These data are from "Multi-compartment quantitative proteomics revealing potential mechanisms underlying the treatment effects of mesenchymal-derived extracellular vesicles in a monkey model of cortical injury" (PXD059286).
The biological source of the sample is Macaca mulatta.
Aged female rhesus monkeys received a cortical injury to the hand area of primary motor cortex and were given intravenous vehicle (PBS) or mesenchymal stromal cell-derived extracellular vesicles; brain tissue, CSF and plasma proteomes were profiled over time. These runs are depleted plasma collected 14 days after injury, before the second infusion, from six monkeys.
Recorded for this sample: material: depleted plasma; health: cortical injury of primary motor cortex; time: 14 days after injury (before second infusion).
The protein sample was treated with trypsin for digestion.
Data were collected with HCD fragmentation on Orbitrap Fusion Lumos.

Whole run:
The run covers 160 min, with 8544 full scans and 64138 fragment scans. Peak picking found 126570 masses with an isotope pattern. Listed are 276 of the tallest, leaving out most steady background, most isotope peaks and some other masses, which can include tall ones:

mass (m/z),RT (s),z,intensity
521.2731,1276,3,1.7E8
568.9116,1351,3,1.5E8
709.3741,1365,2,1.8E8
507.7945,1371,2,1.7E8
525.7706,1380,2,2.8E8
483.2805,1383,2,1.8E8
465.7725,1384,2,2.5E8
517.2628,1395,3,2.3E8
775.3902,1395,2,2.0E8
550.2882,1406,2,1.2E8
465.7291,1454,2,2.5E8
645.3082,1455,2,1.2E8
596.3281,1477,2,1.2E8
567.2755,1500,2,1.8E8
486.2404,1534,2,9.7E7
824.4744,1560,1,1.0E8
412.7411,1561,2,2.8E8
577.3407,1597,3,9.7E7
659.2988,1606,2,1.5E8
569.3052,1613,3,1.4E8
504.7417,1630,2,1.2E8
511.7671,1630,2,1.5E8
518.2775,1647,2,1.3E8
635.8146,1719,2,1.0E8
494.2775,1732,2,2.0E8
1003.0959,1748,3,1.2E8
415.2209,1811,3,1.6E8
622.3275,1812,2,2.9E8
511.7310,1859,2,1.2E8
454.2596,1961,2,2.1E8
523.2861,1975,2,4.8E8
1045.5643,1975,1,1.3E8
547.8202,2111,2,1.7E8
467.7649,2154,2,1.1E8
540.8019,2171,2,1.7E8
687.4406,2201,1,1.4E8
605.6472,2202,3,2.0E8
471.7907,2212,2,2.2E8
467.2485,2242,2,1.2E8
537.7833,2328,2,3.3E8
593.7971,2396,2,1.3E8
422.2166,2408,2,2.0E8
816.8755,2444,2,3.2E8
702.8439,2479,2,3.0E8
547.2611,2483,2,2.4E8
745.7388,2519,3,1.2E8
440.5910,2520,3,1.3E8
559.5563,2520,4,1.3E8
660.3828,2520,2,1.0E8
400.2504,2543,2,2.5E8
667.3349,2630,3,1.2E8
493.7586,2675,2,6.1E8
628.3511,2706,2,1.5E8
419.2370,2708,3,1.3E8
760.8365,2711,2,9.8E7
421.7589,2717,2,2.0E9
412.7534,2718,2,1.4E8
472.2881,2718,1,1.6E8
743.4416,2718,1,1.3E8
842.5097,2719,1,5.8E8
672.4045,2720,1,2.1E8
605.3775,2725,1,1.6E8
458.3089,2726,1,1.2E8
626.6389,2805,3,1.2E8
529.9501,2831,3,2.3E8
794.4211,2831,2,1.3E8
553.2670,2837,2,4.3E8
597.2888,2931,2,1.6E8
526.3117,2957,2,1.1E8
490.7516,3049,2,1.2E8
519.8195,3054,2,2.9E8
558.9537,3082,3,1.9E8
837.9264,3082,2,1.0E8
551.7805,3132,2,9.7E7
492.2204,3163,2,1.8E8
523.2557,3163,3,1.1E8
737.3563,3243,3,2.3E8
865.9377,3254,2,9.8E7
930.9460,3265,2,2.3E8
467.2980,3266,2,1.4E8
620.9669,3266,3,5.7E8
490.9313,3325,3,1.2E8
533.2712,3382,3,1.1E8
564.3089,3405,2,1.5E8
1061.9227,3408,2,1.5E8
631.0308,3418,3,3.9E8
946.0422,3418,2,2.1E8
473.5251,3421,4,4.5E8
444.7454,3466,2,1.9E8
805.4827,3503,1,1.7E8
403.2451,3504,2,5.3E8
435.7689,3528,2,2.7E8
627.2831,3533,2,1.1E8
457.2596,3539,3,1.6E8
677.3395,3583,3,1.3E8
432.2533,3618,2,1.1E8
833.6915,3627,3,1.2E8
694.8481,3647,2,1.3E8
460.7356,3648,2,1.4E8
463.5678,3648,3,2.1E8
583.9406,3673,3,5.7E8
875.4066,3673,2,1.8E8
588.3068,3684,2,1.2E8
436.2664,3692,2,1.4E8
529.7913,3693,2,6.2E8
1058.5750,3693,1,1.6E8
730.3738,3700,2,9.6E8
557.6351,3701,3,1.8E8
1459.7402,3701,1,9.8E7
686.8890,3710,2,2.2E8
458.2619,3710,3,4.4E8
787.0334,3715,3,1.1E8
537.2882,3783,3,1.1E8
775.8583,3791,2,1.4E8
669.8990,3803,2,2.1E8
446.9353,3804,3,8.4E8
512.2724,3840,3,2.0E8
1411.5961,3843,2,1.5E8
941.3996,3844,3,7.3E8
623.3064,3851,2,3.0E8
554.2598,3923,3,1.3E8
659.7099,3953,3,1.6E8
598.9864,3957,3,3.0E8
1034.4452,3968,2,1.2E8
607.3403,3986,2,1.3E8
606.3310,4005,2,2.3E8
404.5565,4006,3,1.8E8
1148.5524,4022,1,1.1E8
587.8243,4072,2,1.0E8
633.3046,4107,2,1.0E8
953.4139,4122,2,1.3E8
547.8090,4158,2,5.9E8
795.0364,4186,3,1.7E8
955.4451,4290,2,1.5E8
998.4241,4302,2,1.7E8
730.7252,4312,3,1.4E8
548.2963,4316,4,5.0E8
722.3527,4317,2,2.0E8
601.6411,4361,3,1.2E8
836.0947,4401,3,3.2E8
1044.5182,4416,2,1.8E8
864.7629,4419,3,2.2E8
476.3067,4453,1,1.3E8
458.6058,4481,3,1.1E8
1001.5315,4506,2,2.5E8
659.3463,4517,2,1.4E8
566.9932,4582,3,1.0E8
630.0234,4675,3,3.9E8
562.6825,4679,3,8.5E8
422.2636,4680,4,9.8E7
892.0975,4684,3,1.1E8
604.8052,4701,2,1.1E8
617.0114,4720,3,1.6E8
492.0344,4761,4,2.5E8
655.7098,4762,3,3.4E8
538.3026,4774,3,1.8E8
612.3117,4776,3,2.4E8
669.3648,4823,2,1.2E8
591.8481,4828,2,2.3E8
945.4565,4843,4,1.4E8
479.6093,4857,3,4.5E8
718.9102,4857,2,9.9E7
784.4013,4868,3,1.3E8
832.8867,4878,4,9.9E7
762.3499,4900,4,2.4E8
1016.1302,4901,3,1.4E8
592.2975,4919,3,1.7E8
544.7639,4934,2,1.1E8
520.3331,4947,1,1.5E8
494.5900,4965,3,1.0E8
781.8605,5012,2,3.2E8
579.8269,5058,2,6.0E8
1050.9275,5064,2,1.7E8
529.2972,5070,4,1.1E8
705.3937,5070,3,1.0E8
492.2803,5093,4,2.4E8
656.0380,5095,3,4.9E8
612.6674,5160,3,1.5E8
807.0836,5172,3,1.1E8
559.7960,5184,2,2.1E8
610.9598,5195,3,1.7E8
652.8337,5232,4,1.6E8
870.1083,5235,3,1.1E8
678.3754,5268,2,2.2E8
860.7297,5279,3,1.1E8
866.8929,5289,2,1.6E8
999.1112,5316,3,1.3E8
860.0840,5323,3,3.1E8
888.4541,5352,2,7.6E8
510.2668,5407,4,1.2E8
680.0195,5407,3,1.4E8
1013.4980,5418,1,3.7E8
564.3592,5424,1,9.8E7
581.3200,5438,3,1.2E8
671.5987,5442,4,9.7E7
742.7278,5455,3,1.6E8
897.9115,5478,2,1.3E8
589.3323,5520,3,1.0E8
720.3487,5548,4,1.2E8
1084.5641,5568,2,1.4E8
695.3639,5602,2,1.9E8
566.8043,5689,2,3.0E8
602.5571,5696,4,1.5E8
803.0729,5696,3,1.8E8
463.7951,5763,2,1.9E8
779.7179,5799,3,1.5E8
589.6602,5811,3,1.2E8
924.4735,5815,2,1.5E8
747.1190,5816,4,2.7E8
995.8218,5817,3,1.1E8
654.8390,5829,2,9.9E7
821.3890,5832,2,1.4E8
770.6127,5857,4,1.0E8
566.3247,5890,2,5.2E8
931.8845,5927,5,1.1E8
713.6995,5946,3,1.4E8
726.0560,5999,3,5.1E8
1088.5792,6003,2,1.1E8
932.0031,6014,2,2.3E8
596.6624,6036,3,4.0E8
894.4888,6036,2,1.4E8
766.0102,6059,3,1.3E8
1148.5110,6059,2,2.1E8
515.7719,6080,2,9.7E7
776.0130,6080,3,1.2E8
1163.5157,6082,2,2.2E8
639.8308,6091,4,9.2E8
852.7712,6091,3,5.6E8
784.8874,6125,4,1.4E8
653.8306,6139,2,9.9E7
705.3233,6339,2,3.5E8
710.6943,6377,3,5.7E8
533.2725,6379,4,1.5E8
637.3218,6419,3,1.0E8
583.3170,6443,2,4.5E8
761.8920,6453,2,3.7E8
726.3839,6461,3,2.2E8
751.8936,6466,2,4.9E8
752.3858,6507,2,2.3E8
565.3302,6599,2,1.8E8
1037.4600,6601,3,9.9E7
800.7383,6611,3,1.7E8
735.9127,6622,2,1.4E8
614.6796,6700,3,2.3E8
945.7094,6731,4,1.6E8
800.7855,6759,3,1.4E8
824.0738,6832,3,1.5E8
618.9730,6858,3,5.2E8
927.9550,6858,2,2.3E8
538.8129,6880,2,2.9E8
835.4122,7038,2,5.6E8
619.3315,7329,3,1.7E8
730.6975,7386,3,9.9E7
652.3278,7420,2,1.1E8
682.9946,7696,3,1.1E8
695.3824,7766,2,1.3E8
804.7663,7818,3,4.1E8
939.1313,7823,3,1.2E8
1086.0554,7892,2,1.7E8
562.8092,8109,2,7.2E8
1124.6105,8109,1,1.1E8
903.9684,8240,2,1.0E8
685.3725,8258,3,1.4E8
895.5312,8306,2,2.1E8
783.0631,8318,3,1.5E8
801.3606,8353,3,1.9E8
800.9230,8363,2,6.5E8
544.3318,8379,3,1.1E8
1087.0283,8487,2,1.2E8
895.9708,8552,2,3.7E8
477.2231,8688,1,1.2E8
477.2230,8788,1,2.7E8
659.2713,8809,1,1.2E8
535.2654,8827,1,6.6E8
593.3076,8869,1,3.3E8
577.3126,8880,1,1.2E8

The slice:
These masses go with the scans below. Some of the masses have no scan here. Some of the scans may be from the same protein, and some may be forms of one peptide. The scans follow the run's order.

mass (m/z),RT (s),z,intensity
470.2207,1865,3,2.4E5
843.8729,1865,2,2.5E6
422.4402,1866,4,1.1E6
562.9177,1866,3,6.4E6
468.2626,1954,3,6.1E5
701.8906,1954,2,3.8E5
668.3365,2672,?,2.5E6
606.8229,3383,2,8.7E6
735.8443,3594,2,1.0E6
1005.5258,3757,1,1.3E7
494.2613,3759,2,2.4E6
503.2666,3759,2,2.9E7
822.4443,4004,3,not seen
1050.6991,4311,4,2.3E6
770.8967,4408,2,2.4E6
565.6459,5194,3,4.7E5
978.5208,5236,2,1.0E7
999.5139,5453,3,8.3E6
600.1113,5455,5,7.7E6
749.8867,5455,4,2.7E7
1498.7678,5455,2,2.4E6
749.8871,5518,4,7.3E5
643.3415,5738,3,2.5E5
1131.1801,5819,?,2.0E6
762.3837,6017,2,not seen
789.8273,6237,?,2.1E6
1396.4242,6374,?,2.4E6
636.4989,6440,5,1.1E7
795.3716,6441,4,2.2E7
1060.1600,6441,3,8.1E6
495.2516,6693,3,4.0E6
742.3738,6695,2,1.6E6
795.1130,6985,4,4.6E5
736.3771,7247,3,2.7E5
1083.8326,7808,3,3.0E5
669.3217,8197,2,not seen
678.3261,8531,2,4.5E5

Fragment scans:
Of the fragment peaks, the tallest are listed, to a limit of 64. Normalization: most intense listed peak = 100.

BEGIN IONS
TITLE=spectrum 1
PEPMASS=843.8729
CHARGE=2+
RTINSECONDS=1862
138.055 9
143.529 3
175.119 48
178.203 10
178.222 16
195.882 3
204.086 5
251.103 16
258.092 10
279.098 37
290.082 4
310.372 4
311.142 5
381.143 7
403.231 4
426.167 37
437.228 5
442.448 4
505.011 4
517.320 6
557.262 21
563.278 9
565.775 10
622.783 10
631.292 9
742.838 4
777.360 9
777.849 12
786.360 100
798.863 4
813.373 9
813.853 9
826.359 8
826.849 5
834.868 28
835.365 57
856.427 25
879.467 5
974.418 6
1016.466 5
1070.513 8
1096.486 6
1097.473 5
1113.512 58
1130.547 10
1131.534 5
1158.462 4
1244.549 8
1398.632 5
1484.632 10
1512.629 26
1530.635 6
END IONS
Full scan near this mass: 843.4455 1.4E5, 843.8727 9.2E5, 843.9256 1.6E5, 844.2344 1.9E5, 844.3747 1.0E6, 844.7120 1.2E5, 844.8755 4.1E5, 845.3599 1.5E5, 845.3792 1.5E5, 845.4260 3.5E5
Best hit: DYFMPC(cam)PGRGHGHR, probability 0.99
Interpreted peaks: 175.119 -> y(1) | 251.103 -> a(2) | 258.092 -> internal PC(cam) | 279.098 -> b(2) | 311.142 -> internal YF | 426.167 -> b(3) | 437.228 -> y(8)^2 | 557.262 -> y(10)-NH3^2 | 563.278 -> y(5) | 565.775 -> y(10)^2 | 622.783 -> y(11)-NH3^2 | 631.292 -> y(11)^2 | 777.849 -> y(13)-NH3^2 | 786.360 -> y(13)^2 | 834.868 -> p-H2O^2 | 835.365 -> p-NH3^2 | 856.427 -> y(8)-NH3 | 1016.466 -> y(9)-NH3 | 1113.512 -> y(10)-NH3 | 1130.547 -> y(10) | 1244.549 -> y(11)-NH3 | 1484.632 -> a(13) | 1512.629 -> b(13)

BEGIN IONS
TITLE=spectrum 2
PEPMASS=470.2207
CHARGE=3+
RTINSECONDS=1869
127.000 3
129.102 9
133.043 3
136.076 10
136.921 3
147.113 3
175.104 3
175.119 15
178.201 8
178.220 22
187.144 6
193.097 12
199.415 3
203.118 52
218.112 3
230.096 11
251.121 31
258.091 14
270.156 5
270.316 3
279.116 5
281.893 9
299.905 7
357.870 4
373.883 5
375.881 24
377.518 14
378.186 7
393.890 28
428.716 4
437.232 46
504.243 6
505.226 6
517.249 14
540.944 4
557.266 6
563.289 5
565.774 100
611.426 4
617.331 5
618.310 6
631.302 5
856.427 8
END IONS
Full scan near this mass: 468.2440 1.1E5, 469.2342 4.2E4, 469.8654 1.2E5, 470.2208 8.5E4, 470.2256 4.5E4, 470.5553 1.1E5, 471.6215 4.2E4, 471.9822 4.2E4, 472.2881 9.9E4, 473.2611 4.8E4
Relative to scan 1, the neutral mass is about 278.09 Da lighter. The two peak together, so the shorter may have broken off the longer in the ion source. Shared peaks include that scan's y(1), y(5), y(8)^2, y(10)^2 and y(11)^2.
Best hit: FMPC(cam)PGRGHGHR, probability 0.99
Interpreted peaks: 133.043 -> imm(C(cam)) | 175.119 -> y(1) | 230.096 -> internal PC(cam)-CO | 251.121 -> a(2) | 258.091 -> internal PC(cam) | 279.116 -> b(2) | 377.518 -> y(10)^3 | 428.716 -> y(8)-NH3^2 | 437.232 -> y(8)^2 | 517.249 -> y(9)^2 | 557.266 -> y(10)-NH3^2 | 563.289 -> y(5) | 565.774 -> y(10)^2 | 631.302 -> y(11)^2 | 856.427 -> y(8)-NH3

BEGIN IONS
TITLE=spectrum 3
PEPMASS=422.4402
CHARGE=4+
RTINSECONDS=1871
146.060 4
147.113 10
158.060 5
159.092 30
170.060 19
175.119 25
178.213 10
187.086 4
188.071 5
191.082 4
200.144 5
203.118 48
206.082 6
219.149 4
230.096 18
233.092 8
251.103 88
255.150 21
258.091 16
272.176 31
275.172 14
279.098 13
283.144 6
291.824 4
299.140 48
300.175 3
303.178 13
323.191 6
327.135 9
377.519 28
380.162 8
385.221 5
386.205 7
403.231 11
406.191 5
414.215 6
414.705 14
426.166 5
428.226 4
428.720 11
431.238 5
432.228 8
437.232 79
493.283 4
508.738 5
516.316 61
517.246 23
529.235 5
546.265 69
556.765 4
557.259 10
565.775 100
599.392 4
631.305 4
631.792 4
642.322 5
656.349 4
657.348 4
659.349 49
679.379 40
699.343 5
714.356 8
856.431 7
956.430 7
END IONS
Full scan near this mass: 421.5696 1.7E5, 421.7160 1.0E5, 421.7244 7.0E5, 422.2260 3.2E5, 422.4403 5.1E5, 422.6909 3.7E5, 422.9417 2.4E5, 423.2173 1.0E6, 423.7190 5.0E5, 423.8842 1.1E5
Same neutral mass as scan 1, at another charge and at about the same time. Recurring here: scan 1's b(2), b(3), y(1), y(8)^2 and y(10)^2.
Best hit: DYFMPC(cam)PGRGHGHR, probability 0.90
Interpreted peaks: 175.119 -> y(1) | 251.103 -> a(2) | 279.098 -> b(2) | 291.824 -> y(8)^3 | 377.519 -> y(10)^3 | 426.166 -> b(3) | 428.720 -> y(8)-NH3^2 | 437.232 -> y(8)^2 | 508.738 -> y(9)-NH3^2 | 517.246 -> y(9)^2 | 557.259 -> y(10)-NH3^2 | 565.775 -> y(10)^2 | 856.431 -> y(8)-NH3

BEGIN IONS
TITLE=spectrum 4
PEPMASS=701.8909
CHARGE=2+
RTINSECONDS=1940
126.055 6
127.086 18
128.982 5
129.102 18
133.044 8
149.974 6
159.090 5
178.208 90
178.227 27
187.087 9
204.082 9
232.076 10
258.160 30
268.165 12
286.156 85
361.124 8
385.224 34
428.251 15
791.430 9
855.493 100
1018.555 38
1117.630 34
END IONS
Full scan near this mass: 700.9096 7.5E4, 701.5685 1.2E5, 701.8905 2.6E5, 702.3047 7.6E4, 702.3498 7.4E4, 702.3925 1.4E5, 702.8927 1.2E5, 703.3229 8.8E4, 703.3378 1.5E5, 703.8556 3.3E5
Best hit: VWVYPPEKKEK, probability 0.90
Interpreted peaks: 129.102 -> y(1)-H2O | 159.090 -> imm(W) | 258.160 -> a(2) | 286.156 -> b(2) | 385.224 -> b(3) | 428.251 -> y(7)^2 | 855.493 -> y(7) | 1018.555 -> y(8) | 1117.630 -> y(9)

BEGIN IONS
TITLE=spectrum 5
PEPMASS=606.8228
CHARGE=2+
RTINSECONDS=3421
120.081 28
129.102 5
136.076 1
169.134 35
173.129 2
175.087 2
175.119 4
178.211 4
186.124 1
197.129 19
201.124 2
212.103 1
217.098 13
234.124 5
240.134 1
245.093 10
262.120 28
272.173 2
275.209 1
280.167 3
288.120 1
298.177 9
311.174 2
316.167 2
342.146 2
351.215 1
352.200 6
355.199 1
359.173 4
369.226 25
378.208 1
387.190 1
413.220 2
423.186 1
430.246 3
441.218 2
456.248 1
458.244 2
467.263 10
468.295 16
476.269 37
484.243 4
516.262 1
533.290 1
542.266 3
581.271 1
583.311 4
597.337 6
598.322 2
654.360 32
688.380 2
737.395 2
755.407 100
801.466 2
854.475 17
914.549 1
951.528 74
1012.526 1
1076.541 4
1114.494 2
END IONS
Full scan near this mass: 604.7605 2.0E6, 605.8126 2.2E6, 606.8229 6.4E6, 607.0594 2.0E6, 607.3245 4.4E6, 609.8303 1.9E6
Best hit: FNPVTGEVPPR, probability 0.99
Interpreted peaks: 120.081 -> imm(F) | 169.134 -> internal PV-CO | 173.129 -> internal VT-CO | 175.119 -> y(1) | 197.129 -> internal PV | 201.124 -> internal VT | 212.103 -> internal NP | 234.124 -> a(2) | 245.093 -> b(2)-NH3 | 262.120 -> b(2) | 272.173 -> y(2) | 280.167 -> internal PVT-H2O | 288.120 -> internal TGE | 298.177 -> internal PVT | 311.174 -> internal NPV | 342.146 -> b(3)-NH3 | 351.215 -> y(3)-H2O | 352.200 -> y(3)-NH3 | 355.199 -> internal PVTG | 359.173 -> b(3) | 369.226 -> y(3) | 378.208 -> y(7)^2 | 387.190 -> internal VTGE | 430.246 -> a(4) | 441.218 -> b(4)-NH3 | 458.244 -> b(4) | 467.263 -> y(9)-H2O^2 | 468.295 -> y(4) | 476.269 -> y(9)^2 | 484.243 -> internal PVTGE | 533.290 -> y(10)^2 | 542.266 -> b(5)-NH3 | 583.311 -> internal PVTGEV | 597.337 -> y(5) | 654.360 -> y(6) | 737.395 -> y(7)-H2O | 755.407 -> y(7) | 854.475 -> y(8) | 951.528 -> y(9)

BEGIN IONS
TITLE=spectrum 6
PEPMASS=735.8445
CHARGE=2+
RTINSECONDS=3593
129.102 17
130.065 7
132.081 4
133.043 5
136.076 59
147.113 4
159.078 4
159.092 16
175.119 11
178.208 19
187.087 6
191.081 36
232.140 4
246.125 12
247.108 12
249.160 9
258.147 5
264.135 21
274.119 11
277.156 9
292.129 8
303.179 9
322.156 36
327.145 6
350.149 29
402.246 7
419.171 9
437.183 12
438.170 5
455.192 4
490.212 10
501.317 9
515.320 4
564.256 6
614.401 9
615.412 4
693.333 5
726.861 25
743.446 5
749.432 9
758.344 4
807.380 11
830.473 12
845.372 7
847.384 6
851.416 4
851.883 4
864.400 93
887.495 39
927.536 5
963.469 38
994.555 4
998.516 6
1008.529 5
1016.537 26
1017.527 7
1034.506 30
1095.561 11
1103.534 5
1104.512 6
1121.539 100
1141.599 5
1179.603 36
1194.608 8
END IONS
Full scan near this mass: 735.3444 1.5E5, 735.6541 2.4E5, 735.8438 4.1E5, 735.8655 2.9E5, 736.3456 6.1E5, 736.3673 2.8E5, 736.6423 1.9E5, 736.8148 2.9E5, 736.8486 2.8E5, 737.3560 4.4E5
Best hit: YWSAVGNC(cam)SSALR, probability 0.99
Interpreted peaks: 133.043 -> imm(C(cam)) | 136.076 -> imm(Y) | 159.078 -> internal SA | 159.092 -> imm(W) | 175.119 -> y(1) | 246.125 -> internal WS-CO | 258.147 -> internal SAV | 274.119 -> internal WS | 322.156 -> a(2) | 350.149 -> b(2) | 419.171 -> b(3)-H2O | 437.183 -> b(3) | 490.212 -> b(4)-H2O | 693.333 -> y(6) | 807.380 -> y(7) | 864.400 -> y(8) | 963.469 -> y(9) | 1034.506 -> y(10) | 1103.534 -> y(11)-H2O | 1104.512 -> y(11)-NH3 | 1121.539 -> y(11)
Probable co-eluting peptide: QYYEGSEIVVAGR [z=2] - 232.140 -> y(2) | 292.129 -> b(2) | 303.179 -> y(3) | 402.246 -> y(4) | 455.192 -> b(3) | 501.317 -> y(5) | 614.401 -> y(6) | 743.446 -> y(7) | 830.473 -> y(8) | 887.495 -> y(9) | 1016.537 -> y(10) | 1179.603 -> y(11)

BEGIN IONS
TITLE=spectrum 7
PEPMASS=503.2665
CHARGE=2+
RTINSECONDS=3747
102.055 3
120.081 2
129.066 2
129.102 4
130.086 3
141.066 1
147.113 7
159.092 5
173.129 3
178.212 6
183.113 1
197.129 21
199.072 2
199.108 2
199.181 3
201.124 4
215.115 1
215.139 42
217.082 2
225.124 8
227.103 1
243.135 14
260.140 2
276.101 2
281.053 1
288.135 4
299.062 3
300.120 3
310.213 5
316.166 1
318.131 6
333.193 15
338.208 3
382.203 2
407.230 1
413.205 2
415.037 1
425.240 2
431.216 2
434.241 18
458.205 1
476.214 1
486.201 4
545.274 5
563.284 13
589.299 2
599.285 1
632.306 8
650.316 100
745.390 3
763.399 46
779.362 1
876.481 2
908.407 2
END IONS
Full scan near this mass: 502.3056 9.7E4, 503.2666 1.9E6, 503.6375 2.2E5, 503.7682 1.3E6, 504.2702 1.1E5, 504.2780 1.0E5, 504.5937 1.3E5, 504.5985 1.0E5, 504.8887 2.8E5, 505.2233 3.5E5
Best hit: ELISETWK, probability 0.99
Interpreted peaks: 102.055 -> a(1) | 129.102 -> y(1)-H2O | 130.086 -> y(1)-NH3 | 147.113 -> y(1) | 159.092 -> imm(W) | 173.129 -> internal IS-CO | 183.113 -> internal IS-H2O | 199.072 -> internal SE-H2O | 201.124 -> internal IS | 215.139 -> a(2) | 217.082 -> internal SE | 225.124 -> b(2)-H2O | 243.135 -> b(2) | 260.140 -> internal TW-CO | 288.135 -> internal TW | 300.120 -> internal SET-H2O | 316.166 -> y(2)-NH3 | 318.131 -> internal SET | 333.193 -> y(2) | 338.208 -> b(3)-H2O | 382.203 -> y(6)^2 | 425.240 -> b(4)-H2O | 431.216 -> internal ISET | 434.241 -> y(3) | 545.274 -> y(4)-H2O | 563.284 -> y(4) | 632.306 -> y(5)-H2O | 650.316 -> y(5) | 745.390 -> y(6)-H2O | 763.399 -> y(6) | 876.481 -> y(7)

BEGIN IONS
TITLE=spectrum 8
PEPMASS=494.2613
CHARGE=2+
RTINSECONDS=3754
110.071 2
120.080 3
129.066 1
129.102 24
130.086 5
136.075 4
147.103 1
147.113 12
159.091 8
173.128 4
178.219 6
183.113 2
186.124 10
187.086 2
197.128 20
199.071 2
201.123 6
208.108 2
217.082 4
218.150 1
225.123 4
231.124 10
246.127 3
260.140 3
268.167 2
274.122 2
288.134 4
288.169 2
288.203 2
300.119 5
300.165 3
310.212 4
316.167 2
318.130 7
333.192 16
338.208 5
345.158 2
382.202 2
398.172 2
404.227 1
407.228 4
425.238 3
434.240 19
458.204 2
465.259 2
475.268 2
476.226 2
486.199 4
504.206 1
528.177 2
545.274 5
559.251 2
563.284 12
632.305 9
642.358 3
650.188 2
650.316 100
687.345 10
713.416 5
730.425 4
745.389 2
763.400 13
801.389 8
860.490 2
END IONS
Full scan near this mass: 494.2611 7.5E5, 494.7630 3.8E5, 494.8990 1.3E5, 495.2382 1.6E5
Against scan 7, the neutral mass is about 18.01 Da lighter. Recurring here: scan 7's y(1), y(2), y(3), y(4), y(5), y(6) and y(6)^2. Shifted by that mass: scan 7's b(2) to 225.123.
Best hit: (pyro)-ELISETWK, probability 0.75
Interpreted peaks: 129.102 -> y(1)-H2O | 130.086 -> y(1)-NH3 | 147.113 -> y(1) | 159.091 -> imm(W) | 173.128 -> internal IS-CO | 183.113 -> internal IS-H2O | 197.128 -> a(2) | 199.071 -> internal SE-H2O | 201.123 -> internal IS | 217.082 -> internal SE | 225.123 -> b(2) | 260.140 -> internal TW-CO | 288.134 -> internal TW | 300.119 -> internal SET-H2O | 310.212 -> a(3) | 316.167 -> y(2)-NH3 | 318.130 -> internal SET | 333.192 -> y(2) | 338.208 -> b(3) | 382.202 -> y(6)^2 | 407.228 -> b(4)-H2O | 425.238 -> b(4) | 434.240 -> y(3) | 504.206 -> internal SETW | 545.274 -> y(4)-H2O | 563.284 -> y(4) | 632.305 -> y(5)-H2O | 650.316 -> y(5) | 745.389 -> y(6)-H2O | 763.400 -> y(6)

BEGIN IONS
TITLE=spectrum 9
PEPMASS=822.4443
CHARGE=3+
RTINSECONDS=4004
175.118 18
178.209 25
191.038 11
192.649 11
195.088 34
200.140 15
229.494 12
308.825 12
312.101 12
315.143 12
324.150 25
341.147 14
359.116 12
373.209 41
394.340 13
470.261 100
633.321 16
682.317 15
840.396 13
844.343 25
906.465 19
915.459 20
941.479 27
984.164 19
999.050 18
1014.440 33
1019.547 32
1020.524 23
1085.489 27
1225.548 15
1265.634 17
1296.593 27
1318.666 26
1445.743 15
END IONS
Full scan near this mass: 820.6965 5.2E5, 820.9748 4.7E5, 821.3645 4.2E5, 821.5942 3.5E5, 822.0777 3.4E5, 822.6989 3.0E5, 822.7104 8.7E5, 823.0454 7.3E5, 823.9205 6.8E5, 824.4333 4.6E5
Best hit: HGHQSVFLIKGDKVWVYPPEK as its M+1 isotope, probability 0.90
Interpreted peaks: 195.088 -> b(2) | 315.143 -> b(6)-NH3^2 | 373.209 -> y(3) | 470.261 -> y(4) | 633.321 -> y(5) | 906.465 -> b(8) | 1019.547 -> b(9)

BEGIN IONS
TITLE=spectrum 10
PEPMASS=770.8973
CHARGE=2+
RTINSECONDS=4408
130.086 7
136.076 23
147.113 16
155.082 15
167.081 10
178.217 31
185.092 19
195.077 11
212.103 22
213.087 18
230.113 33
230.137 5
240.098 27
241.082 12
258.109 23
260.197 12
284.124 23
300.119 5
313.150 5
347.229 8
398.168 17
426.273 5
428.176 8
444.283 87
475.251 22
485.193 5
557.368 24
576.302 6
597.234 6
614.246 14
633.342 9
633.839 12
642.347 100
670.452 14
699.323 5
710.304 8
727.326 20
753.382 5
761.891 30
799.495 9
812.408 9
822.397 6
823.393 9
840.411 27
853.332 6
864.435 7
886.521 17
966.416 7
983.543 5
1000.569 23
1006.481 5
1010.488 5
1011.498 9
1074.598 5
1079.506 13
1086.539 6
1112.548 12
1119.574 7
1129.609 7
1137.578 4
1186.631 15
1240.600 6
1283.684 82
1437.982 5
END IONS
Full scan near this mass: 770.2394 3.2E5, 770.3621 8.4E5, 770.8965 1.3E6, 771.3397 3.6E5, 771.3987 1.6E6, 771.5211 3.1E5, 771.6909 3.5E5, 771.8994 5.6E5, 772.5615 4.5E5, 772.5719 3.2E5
Best hit: QEPGENSEILPSLK, probability 0.99
Interpreted peaks: 130.086 -> y(1)-NH3 | 147.113 -> y(1) | 155.082 -> internal PG | 167.081 -> internal PS-H2O | 185.092 -> internal PS | 230.113 -> a(2) | 240.098 -> b(2)-H2O | 241.082 -> b(2)-NH3 | 258.109 -> b(2) | 260.197 -> y(2) | 284.124 -> internal EPG | 347.229 -> y(3) | 398.168 -> internal PGEN | 426.273 -> y(4)-H2O | 444.283 -> y(4) | 557.368 -> y(5) | 614.246 -> internal PGENSE | 633.342 -> y(12)-H2O^2 | 633.839 -> y(12)-NH3^2 | 642.347 -> y(12)^2 | 670.452 -> y(6) | 761.891 -> p-H2O^2 | 799.495 -> y(7) | 853.332 -> b(8)-H2O | 886.521 -> y(8) | 966.416 -> b(9)-H2O | 983.543 -> y(9)-NH3 | 1000.569 -> y(9) | 1079.506 -> b(10)-H2O | 1129.609 -> y(10) | 1186.631 -> y(11) | 1283.684 -> y(12)
Probable co-eluting peptide: DPSGATFTWTPSSGK [z=2] - 213.087 -> b(2) | 300.119 -> b(3) | 428.176 -> b(5) | 475.251 -> y(5) | 576.302 -> y(6)

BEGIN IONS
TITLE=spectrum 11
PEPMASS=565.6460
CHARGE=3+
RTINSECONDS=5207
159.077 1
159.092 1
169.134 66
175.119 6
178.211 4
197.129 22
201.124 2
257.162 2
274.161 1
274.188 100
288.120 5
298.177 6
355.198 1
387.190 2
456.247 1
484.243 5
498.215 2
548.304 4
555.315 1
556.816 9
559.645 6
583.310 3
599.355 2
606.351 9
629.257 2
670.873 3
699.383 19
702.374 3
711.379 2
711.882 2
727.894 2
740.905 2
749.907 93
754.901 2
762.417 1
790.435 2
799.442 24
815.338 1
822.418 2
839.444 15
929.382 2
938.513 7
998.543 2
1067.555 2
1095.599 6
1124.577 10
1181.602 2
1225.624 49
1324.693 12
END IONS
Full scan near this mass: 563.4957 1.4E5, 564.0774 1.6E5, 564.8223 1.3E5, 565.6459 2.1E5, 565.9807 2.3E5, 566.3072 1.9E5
Best hit: PVTGEVPPRYPLDVR, probability 0.99
Interpreted peaks: 159.077 -> internal TG | 169.134 -> a(2) | 175.119 -> y(1) | 197.129 -> b(2) | 201.124 -> internal VT | 257.162 -> y(2)-NH3 | 274.188 -> y(2) | 288.120 -> internal TGE | 298.177 -> b(3) | 355.198 -> b(4) | 387.190 -> internal VTGE | 456.247 -> a(5) | 484.243 -> b(5) | 548.304 -> y(9)-NH3^2 | 555.315 -> a(6) | 556.816 -> y(9)^2 | 559.645 -> p-H2O^3 | 583.310 -> b(6) | 599.355 -> y(5) | 606.351 -> y(10)^2 | 670.873 -> y(11)^2 | 699.383 -> y(12)^2 | 702.374 -> b(13)-H2O^2 | 711.379 -> b(13)^2 | 711.882 -> b(13)^2 iso1 | 740.905 -> y(13)-H2O^2 | 749.907 -> y(13)^2 | 762.417 -> y(6) | 790.435 -> y(14)-H2O^2 | 799.442 -> y(14)^2 | 998.543 -> y(8)-NH3 | 1095.599 -> y(9)-NH3

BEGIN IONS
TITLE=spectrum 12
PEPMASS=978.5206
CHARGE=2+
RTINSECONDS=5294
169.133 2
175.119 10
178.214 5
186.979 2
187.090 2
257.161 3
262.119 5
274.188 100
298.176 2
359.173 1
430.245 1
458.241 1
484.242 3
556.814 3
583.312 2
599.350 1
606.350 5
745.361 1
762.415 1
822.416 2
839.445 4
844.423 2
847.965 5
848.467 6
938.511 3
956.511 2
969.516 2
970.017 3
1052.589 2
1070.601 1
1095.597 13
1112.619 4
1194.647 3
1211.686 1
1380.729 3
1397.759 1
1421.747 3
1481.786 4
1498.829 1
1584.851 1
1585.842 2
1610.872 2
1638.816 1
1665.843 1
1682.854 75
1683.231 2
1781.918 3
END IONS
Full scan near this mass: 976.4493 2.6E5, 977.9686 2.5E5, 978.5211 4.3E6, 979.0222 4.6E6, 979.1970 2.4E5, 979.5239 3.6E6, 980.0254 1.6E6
Against scan 11, the neutral mass is about 261.11 Da heavier. The peaks in common include that scan's y(1), y(2), y(5), y(6), y(9)^2 and y(10)^2. Shifted by that mass: scan 11's b(2) to 458.241 (b(4) here), b(5) to 745.361 (b(7) here), b(6) to 844.423 (b(8) here).
Best hit: FNPVTGEVPPRYPLDVR, probability 0.99
Interpreted peaks: 175.119 -> y(1) | 257.161 -> y(2)-NH3 | 262.119 -> b(2) | 274.188 -> y(2) | 298.176 -> internal PVT | 359.173 -> b(3) | 430.245 -> a(4) | 458.241 -> b(4) | 484.242 -> internal PVTGE | 556.814 -> y(9)^2 | 583.312 -> internal PVTGEV | 599.350 -> y(5) | 606.350 -> y(10)^2 | 745.361 -> b(7) | 762.415 -> y(6) | 839.445 -> y(15)-NH3^2 | 844.423 -> b(8) | 847.965 -> y(15)^2 | 848.467 -> y(15)^2 iso1 | 969.516 -> p-H2O^2 | 970.017 -> p-NH3^2 | 1095.597 -> y(9)-NH3 | 1112.619 -> y(9) | 1194.647 -> b(11) | 1211.686 -> y(10) | 1380.729 -> y(12)-NH3 | 1397.759 -> y(12) | 1481.786 -> y(13)-NH3 | 1665.843 -> b(15)-NH3 | 1682.854 -> b(15) | 1781.918 -> b(16)

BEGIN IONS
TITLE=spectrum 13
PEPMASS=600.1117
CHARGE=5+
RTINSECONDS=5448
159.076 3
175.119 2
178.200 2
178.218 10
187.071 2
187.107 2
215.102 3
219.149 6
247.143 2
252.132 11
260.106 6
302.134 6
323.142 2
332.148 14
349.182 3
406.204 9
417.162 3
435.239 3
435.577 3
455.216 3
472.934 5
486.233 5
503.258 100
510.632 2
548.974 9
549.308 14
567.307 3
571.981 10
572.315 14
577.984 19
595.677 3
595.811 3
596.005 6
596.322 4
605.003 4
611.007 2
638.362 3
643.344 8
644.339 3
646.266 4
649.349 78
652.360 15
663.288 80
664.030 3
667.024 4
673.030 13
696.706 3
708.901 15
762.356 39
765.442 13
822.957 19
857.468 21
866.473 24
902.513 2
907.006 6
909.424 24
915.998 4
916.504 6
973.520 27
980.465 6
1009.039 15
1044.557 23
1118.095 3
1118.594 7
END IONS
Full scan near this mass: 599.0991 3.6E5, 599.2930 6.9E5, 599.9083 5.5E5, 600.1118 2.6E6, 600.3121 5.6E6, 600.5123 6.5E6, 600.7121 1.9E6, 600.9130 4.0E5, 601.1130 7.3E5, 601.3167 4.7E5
Best hit: RLEKEVGSPHGIILDSVDAAFVC(cam)PGSSR, probability 0.99
Interpreted peaks: 159.076 -> internal DA-CO | 175.119 -> y(1) | 187.071 -> internal DA | 187.107 -> internal SV | 215.102 -> internal VD | 219.149 -> internal FV-CO | 247.143 -> internal FV | 252.132 -> y(5)^2 | 260.106 -> internal VC(cam) | 302.134 -> internal DSV | 323.142 -> y(6)-H2O^2 | 332.148 -> y(6)^2 | 349.182 -> y(3) | 406.204 -> y(4) | 417.162 -> internal DSVD | 435.239 -> b(12)^3 | 435.577 -> b(12)^3 iso1 | 455.216 -> y(8)^2 | 472.934 -> b(13)^3 | 486.233 -> y(5)-NH3 | 503.258 -> y(5) | 510.632 -> b(14)^3 | 548.974 -> b(15)^3 | 549.308 -> b(15)^3 iso1 | 567.307 -> b(10)^2 | 577.984 -> b(16)^3 | 595.811 -> b(11)^2 | 611.007 -> b(17)^3 | 638.362 -> b(5)-H2O | 646.266 -> y(6)-NH3 | 649.349 -> b(18)^3 | 652.360 -> b(12)^2 | 663.288 -> y(6) | 673.030 -> b(19)^3 | 696.706 -> b(20)^3 | 708.901 -> b(13)^2 | 762.356 -> y(7) | 765.442 -> b(14)^2 | 822.957 -> b(15)^2 | 857.468 -> b(16)-H2O^2 | 866.473 -> b(16)^2 | 907.006 -> b(17)-H2O^2 | 909.424 -> y(8) | 973.520 -> b(18)^2 | 980.465 -> y(9) | 1009.039 -> b(19)^2 | 1044.557 -> b(20)^2 | 1118.095 -> b(21)^2 | 1118.594 -> b(21)^2 iso1

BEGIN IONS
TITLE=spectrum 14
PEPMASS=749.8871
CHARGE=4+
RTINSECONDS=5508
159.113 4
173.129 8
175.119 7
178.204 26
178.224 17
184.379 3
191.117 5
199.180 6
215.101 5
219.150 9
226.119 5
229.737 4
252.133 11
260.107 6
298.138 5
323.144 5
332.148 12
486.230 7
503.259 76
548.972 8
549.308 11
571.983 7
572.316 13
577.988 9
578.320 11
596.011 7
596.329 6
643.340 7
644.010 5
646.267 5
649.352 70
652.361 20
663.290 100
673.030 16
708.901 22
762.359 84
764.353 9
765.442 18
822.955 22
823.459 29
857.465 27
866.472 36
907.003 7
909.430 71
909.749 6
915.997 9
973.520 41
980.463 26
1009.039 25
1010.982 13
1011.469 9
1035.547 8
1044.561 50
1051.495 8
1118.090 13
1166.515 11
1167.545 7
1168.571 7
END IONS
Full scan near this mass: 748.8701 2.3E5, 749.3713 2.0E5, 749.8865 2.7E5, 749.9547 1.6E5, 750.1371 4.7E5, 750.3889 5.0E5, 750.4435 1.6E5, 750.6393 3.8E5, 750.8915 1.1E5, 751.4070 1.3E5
Same neutral mass as scan 13, at another charge. Recurring here: that scan's y(1), y(5), y(5)^2, y(6), y(6)^2, y(7), y(8) and y(9).
Best hit: RLEKEVGSPHGIILDSVDAAFVC(cam)PGSSR, probability 0.90
Interpreted peaks: 175.119 -> y(1) | 191.117 -> b(3)-H2O^2 | 215.101 -> internal VD | 252.133 -> y(5)^2 | 260.107 -> internal VC(cam) | 323.144 -> y(6)-H2O^2 | 332.148 -> y(6)^2 | 486.230 -> y(5)-NH3 | 503.259 -> y(5) | 548.972 -> b(15)^3 | 549.308 -> b(15)^3 iso1 | 577.988 -> b(16)^3 | 578.320 -> b(16)^3 iso1 | 646.267 -> y(6)-NH3 | 649.352 -> b(18)^3 | 652.361 -> b(12)^2 | 663.290 -> y(6) | 673.030 -> b(19)^3 | 708.901 -> b(13)^2 | 762.359 -> y(7) | 765.442 -> b(14)^2 | 822.955 -> b(15)^2 | 823.459 -> b(15)^2 iso1 | 857.465 -> b(16)-H2O^2 | 866.472 -> b(16)^2 | 907.003 -> b(17)-H2O^2 | 909.430 -> y(8) | 915.997 -> b(17)^2 | 973.520 -> b(18)^2 | 980.463 -> y(9) | 1009.039 -> b(19)^2 | 1035.547 -> b(20)-H2O^2 | 1044.561 -> b(20)^2 | 1051.495 -> y(10) | 1118.090 -> b(21)^2 | 1166.515 -> y(11)

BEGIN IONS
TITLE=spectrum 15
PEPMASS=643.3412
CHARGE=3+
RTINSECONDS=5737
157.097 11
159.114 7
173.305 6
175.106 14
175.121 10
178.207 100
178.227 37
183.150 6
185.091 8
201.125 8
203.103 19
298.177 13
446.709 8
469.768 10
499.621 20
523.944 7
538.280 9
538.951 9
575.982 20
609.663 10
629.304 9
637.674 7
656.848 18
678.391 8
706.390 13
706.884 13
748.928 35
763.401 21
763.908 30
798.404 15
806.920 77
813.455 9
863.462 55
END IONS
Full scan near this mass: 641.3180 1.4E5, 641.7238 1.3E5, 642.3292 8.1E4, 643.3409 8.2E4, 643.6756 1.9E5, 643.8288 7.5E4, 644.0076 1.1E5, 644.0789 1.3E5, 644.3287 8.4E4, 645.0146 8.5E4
Best hit: TTISNVKMDILSYMRR, probability 0.90
Interpreted peaks: 175.106 -> a(2) | 175.121 -> y(1) | 185.091 -> b(2)-H2O | 201.125 -> internal IS | 203.103 -> b(2) | 298.177 -> b(3)-H2O | 469.768 -> y(7)^2 | 538.280 -> y(13)^3 | 609.663 -> y(15)^3 | 637.674 -> p-NH3^3 | 656.848 -> y(10)^2 | 763.401 -> y(12)^2 | 763.908 -> y(12)^2 iso1 | 798.404 -> y(13)-NH3^2 | 806.920 -> y(13)^2 | 863.462 -> y(14)^2

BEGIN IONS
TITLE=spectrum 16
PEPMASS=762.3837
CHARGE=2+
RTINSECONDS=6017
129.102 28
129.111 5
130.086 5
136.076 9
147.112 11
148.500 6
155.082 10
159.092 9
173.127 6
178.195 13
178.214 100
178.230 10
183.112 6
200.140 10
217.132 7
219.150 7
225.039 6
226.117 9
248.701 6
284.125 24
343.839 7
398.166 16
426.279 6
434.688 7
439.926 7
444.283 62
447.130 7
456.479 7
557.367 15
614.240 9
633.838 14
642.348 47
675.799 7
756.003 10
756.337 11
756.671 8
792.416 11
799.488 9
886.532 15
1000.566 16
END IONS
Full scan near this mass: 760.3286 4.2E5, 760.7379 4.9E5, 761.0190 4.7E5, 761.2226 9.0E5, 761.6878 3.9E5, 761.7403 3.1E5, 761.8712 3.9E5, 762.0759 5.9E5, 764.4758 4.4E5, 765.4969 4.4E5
Relative to scan 10, this peptide measures about 17.03 Da lighter. Recurring here: that scan's y(1), y(4), y(5), y(7), y(8), y(9) and y(12)^2.
Best hit: (pyro)-QEPGENSEILPSLK, probability 0.99
Interpreted peaks: 129.102 -> y(1)-H2O | 130.086 -> y(1)-NH3 | 147.112 -> y(1) | 284.125 -> internal EPG | 398.166 -> internal PGEN | 426.279 -> y(4)-H2O | 444.283 -> y(4) | 557.367 -> y(5) | 614.240 -> internal PGENSE | 633.838 -> y(12)-NH3^2 | 642.348 -> y(12)^2 | 799.488 -> y(7) | 886.532 -> y(8) | 1000.566 -> y(9)

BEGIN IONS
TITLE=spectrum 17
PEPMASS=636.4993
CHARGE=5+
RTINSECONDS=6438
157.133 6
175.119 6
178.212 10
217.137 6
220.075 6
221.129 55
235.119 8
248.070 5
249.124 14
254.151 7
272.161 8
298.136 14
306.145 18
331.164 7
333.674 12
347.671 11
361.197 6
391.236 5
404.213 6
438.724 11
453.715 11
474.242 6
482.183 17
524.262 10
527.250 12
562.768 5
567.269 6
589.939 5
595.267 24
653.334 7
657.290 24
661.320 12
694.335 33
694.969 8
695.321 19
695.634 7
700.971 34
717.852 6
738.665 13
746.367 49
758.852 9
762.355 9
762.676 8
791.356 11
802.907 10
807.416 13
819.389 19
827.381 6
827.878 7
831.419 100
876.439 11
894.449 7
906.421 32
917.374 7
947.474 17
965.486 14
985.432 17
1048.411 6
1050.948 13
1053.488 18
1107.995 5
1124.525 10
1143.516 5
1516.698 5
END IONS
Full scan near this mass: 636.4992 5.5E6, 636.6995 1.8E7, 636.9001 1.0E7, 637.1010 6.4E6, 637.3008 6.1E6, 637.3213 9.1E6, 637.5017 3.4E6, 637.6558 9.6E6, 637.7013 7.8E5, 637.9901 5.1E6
Best hit: C(cam)SPHLVLSALMSDNHGATYAFSGTHYWR, probability 0.99
Interpreted peaks: 175.119 -> y(1) | 220.075 -> a(2) | 235.119 -> internal PH | 248.070 -> b(2) | 254.151 -> internal LSA-H2O | 272.161 -> internal LSA | 298.136 -> b(5)^2 | 306.145 -> internal AFS | 331.164 -> y(4)^2 | 347.671 -> b(6)^2 | 361.197 -> y(2) | 404.213 -> b(7)^2 | 438.724 -> b(8)-H2O^2 | 453.715 -> y(7)^2 | 474.242 -> b(9)-H2O^2 | 482.183 -> b(4) | 524.262 -> y(3) | 527.250 -> y(8)^2 | 562.768 -> y(9)^2 | 567.269 -> a(5) | 589.939 -> y(15)^3 | 595.267 -> b(5) | 657.290 -> y(17)^3 | 661.320 -> y(4) | 694.335 -> b(6) | 700.971 -> y(18)^3 | 738.665 -> y(19)^3 | 758.852 -> y(13)^2 | 791.356 -> y(21)^3 | 807.416 -> b(7) | 819.389 -> y(6) | 827.381 -> y(14)^2 | 827.878 -> y(14)^2 iso1 | 876.439 -> b(8)-H2O | 894.449 -> b(8) | 906.421 -> y(7) | 947.474 -> b(9)-H2O | 965.486 -> b(9) | 985.432 -> y(17)^2 | 1050.948 -> y(18)^2 | 1053.488 -> y(8) | 1124.525 -> y(9) | 1516.698 -> y(13)

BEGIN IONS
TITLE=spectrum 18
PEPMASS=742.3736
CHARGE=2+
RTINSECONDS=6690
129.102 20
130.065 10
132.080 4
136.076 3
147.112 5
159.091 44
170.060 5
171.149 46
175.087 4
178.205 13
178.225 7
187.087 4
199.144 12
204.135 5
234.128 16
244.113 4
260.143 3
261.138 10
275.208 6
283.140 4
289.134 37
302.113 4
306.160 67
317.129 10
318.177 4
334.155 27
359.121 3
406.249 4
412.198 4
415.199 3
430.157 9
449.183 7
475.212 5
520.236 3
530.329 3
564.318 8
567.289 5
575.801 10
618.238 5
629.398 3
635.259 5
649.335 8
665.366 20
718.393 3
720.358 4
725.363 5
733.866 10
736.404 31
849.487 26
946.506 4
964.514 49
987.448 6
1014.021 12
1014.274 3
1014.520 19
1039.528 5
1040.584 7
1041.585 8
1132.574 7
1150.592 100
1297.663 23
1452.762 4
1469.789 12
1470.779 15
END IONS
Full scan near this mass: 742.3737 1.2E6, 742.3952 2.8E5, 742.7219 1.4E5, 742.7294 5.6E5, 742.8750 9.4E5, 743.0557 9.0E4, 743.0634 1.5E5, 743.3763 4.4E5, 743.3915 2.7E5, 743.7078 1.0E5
Best hit: WFWDLATGTMKK, probability 0.99
Interpreted peaks: 129.102 -> y(1)-H2O | 147.112 -> y(1) | 159.091 -> imm(W) | 260.143 -> internal MK | 275.208 -> y(2) | 302.113 -> internal WD | 306.160 -> a(2) | 334.155 -> b(2) | 406.249 -> y(3) | 415.199 -> internal WDL | 449.183 -> internal FWD | 520.236 -> b(3) | 564.318 -> y(5) | 567.289 -> y(10)-NH3^2 | 575.801 -> y(10)^2 | 635.259 -> b(4) | 649.335 -> y(11)^2 | 665.366 -> y(6) | 718.393 -> y(7)-H2O | 733.866 -> p-NH3^2 | 736.404 -> y(7) | 849.487 -> y(8) | 946.506 -> y(9)-H2O | 964.514 -> y(9) | 1132.574 -> y(10)-H2O | 1150.592 -> y(10) | 1297.663 -> y(11)

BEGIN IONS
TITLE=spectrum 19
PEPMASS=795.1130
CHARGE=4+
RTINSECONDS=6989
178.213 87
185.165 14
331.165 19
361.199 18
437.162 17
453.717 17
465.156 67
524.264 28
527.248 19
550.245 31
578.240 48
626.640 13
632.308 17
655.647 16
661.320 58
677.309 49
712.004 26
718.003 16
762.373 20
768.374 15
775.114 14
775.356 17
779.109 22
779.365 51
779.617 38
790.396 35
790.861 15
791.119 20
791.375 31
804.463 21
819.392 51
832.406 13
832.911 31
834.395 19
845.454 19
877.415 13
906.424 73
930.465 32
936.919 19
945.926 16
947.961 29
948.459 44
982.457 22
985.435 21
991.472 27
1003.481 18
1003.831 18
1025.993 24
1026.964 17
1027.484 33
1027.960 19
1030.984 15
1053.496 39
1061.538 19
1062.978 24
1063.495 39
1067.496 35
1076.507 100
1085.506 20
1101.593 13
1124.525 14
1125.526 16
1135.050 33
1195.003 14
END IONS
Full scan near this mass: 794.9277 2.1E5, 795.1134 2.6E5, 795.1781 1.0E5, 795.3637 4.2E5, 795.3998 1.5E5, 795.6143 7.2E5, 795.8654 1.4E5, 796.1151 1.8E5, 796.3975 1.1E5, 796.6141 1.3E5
Compared with scan 17, the neutral mass is about 1.04 Da lighter. Shared peaks include that scan's y(4)^2, y(6), y(7), y(7)^2, y(8), y(8)^2, y(9) and y(17)^2.
Best hit: C(pyrocam)SPHLVLSALM(ox)SDNHGATYAFSGTHYWR, probability 0.70
Interpreted peaks: 331.165 -> y(4)^2 | 361.199 -> y(2) | 437.162 -> a(4) | 453.717 -> y(7)^2 | 465.156 -> b(4) | 524.264 -> y(3) | 527.248 -> y(8)^2 | 550.245 -> a(5) | 578.240 -> b(5) | 661.320 -> y(4) | 677.309 -> b(6) | 762.373 -> y(5) | 790.396 -> b(7) | 790.861 -> p-NH3^4 | 791.119 -> p-NH3^4 iso1 | 791.375 -> p-NH3^4 iso2 | 819.392 -> y(6) | 834.395 -> y(22)^3 | 877.415 -> b(8) | 906.424 -> y(7) | 930.465 -> b(9)-H2O | 936.919 -> b(18)-H2O^2 | 945.926 -> b(18)^2 | 948.459 -> b(9) | 985.435 -> y(17)^2 | 1053.496 -> y(8) | 1061.538 -> b(10) | 1062.978 -> b(20)^2 | 1124.525 -> y(9) | 1125.526 -> y(9) iso1

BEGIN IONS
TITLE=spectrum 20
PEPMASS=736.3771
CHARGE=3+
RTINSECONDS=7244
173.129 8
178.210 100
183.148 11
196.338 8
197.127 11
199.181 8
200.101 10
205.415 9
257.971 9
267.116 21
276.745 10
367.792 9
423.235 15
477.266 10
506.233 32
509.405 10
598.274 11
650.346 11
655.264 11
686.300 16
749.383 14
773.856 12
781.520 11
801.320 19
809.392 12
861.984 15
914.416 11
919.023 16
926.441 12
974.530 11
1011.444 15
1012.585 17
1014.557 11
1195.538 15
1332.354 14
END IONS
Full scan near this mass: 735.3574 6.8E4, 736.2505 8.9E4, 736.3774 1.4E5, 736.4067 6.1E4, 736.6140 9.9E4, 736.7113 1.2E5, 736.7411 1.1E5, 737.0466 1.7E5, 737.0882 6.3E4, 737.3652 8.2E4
Best hit: LLQDKFPGIPSPLDAAVEC(cam)H, probability 0.90
Interpreted peaks: 199.181 -> a(2) | 506.233 -> y(9)^2 | 598.274 -> y(11)^2 | 686.300 -> y(6) | 801.320 -> y(7) | 914.416 -> y(8) | 1011.444 -> y(9) | 1012.585 -> b(9) | 1195.538 -> y(11)

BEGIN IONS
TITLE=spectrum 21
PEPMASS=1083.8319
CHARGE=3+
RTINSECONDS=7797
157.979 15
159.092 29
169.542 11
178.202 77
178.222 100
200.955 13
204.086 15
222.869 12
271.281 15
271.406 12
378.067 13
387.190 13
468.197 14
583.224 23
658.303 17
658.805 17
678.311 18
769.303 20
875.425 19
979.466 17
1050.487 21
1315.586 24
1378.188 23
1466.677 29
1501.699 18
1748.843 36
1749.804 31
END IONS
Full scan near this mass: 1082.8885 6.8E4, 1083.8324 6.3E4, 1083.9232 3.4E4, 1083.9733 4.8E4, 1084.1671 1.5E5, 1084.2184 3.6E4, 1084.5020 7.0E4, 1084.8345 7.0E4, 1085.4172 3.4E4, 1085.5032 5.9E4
Best hit: DGWHSWPIAHQWPQGPSTVDAAFSWEEK, probability 0.90
Interpreted peaks: 159.092 -> imm(W) | 387.190 -> y(3)-H2O | 468.197 -> internal GWHS | 583.224 -> b(5) | 658.303 -> b(11)^2 | 658.805 -> b(11)^2 iso1 | 678.311 -> y(5) | 769.303 -> b(6) | 1050.487 -> b(9) | 1315.586 -> b(11) | 1466.677 -> y(13) | 1501.699 -> b(12) | 1748.843 -> y(16)

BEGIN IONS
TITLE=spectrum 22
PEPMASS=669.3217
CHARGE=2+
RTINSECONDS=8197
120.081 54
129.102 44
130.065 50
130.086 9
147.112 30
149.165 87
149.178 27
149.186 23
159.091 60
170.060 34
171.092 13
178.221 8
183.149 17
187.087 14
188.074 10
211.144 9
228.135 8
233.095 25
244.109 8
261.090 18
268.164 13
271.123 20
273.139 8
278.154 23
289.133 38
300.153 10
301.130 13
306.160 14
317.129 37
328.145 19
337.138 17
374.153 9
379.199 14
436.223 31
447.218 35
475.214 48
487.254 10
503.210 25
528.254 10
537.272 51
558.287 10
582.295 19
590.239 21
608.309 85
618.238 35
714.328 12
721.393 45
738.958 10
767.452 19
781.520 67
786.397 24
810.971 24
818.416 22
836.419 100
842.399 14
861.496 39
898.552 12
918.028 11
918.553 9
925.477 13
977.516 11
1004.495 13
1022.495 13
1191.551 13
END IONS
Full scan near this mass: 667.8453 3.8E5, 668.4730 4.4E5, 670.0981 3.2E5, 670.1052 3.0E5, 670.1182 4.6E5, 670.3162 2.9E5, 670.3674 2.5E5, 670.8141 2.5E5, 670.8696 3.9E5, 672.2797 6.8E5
Best hit: unknown

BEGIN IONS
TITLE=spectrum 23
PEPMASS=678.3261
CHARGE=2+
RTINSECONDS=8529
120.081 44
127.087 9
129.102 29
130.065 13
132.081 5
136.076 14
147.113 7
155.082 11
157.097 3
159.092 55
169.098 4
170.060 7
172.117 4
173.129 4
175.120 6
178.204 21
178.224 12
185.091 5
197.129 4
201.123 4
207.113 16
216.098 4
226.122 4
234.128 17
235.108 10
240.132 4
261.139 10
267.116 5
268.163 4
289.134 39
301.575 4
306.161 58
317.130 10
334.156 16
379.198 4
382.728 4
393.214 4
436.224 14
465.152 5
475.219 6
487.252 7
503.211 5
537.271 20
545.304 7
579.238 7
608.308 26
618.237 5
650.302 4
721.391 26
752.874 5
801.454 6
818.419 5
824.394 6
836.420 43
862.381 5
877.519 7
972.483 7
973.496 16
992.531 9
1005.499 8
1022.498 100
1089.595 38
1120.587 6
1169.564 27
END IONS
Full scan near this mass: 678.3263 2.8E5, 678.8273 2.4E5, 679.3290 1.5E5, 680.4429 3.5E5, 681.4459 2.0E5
Against scan 18, this peptide measures about 128.10 Da lighter. The peaks in common include scan 18's b(2) and y(1). Moved by the same mass: scan 18's y(5) to 436.224 (y(4) here), y(6) to 537.271 (y(5) here), y(7) to 608.308 (y(6) here), y(8) to 721.391 (y(7) here), y(9) to 836.420 (y(8) here).
Best hit: WFWDLATGTMK, probability 0.99
Interpreted peaks: 120.081 -> imm(F) | 129.102 -> y(1)-H2O | 147.113 -> y(1) | 159.092 -> imm(W) | 306.161 -> a(2) | 334.156 -> b(2) | 379.198 -> y(3) | 436.224 -> y(4) | 537.271 -> y(5) | 608.308 -> y(6) | 721.391 -> y(7) | 836.420 -> y(8) | 1022.498 -> y(9) | 1169.564 -> y(10)

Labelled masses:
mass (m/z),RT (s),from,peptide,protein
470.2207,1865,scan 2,FMPC(cam)PGRGHGHR,Hemopexin (G7NE15)
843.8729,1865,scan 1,DYFMPC(cam)PGRGHGHR,Hemopexin (G7NE15)
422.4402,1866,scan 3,DYFMPC(cam)PGRGHGHR,Hemopexin (G7NE15)
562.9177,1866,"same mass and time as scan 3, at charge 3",DYFMPC(cam)PGRGHGHR,Hemopexin (G7NE15)
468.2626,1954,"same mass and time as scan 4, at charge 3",VWVYPPEKKEK,Hemopexin (G7NE15)
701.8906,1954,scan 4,VWVYPPEKKEK,Hemopexin (G7NE15)
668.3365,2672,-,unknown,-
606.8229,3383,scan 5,FNPVTGEVPPR,Hemopexin (G7NE15)
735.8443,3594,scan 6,YWSAVGNC(cam)SSALR,Hemopexin (G7NE15)
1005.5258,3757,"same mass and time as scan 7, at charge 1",ELISETWK,Hemopexin (G7NE15)
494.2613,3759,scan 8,(pyro)-ELISETWK (uncertain),"Hemopexin (G7NE15), if the peptide is right"
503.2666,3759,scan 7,ELISETWK,Hemopexin (G7NE15)
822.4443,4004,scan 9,HGHQSVFLIKGDKVWVYPPEK as its M+1 isotope,Hemopexin (G7NE15)
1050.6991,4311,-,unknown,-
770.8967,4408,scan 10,QEPGENSEILPSLK,GPX3
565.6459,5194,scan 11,PVTGEVPPRYPLDVR,Hemopexin (G7NE15)
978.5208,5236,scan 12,FNPVTGEVPPRYPLDVR,Hemopexin (G7NE15)
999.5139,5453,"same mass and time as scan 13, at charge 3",RLEKEVGSPHGIILDSVDAAFVC(cam)PGSSR,Hemopexin (G7NE15)
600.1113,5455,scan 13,RLEKEVGSPHGIILDSVDAAFVC(cam)PGSSR,Hemopexin (G7NE15)
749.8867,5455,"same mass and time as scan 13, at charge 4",RLEKEVGSPHGIILDSVDAAFVC(cam)PGSSR,Hemopexin (G7NE15)
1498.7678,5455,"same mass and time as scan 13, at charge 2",RLEKEVGSPHGIILDSVDAAFVC(cam)PGSSR,Hemopexin (G7NE15)
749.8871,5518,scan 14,RLEKEVGSPHGIILDSVDAAFVC(cam)PGSSR,Hemopexin (G7NE15)
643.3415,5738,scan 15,TTISNVKMDILSYMRR,GPX3
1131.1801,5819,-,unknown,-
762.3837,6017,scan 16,(pyro)-QEPGENSEILPSLK,GPX3
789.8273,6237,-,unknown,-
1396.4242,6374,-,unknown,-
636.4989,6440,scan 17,C(cam)SPHLVLSALMSDNHGATYAFSGTHYWR,Hemopexin (G7NE15)
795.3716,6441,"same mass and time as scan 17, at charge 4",C(cam)SPHLVLSALMSDNHGATYAFSGTHYWR,Hemopexin (G7NE15)
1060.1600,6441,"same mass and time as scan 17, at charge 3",C(cam)SPHLVLSALMSDNHGATYAFSGTHYWR,Hemopexin (G7NE15)
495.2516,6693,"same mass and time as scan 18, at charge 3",WFWDLATGTMKK,Hemopexin (G7NE15)
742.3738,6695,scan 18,WFWDLATGTMKK,Hemopexin (G7NE15)
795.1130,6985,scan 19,C(pyrocam)SPHLVLSALM(ox)SDNHGATYAFSGTHYWR (uncertain),"Hemopexin (G7NE15), if the peptide is right"
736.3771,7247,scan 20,LLQDKFPGIPSPLDAAVEC(cam)H,Hemopexin (G7NE15)
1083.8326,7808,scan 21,DGWHSWPIAHQWPQGPSTVDAAFSWEEK,Hemopexin (G7NE15)
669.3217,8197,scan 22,unknown,-
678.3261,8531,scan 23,WFWDLATGTMK,Hemopexin (G7NE15)

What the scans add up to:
- Scans 1, 2, 3, 4, 5, 6, 7, 9, 11, 12, 13, 14, 17, 18, 20, 21 and 23: 15 peptides of Hemopexin (EGK_06541, G7NE15). These scans cover residues 84-91, 103-126, 131-150, 168-179, 181-193, 209-239, 257-284, 290-317 and 344-371 of its 462 residues. Scans 8 and 19 may belong here too.
- Scans 10, 15 and 16: 2 peptides of Glutathione peroxidase (GPX3, A0A1D5QUU6). These scans cover residues 106-119 and 201-216 of its 225 residues.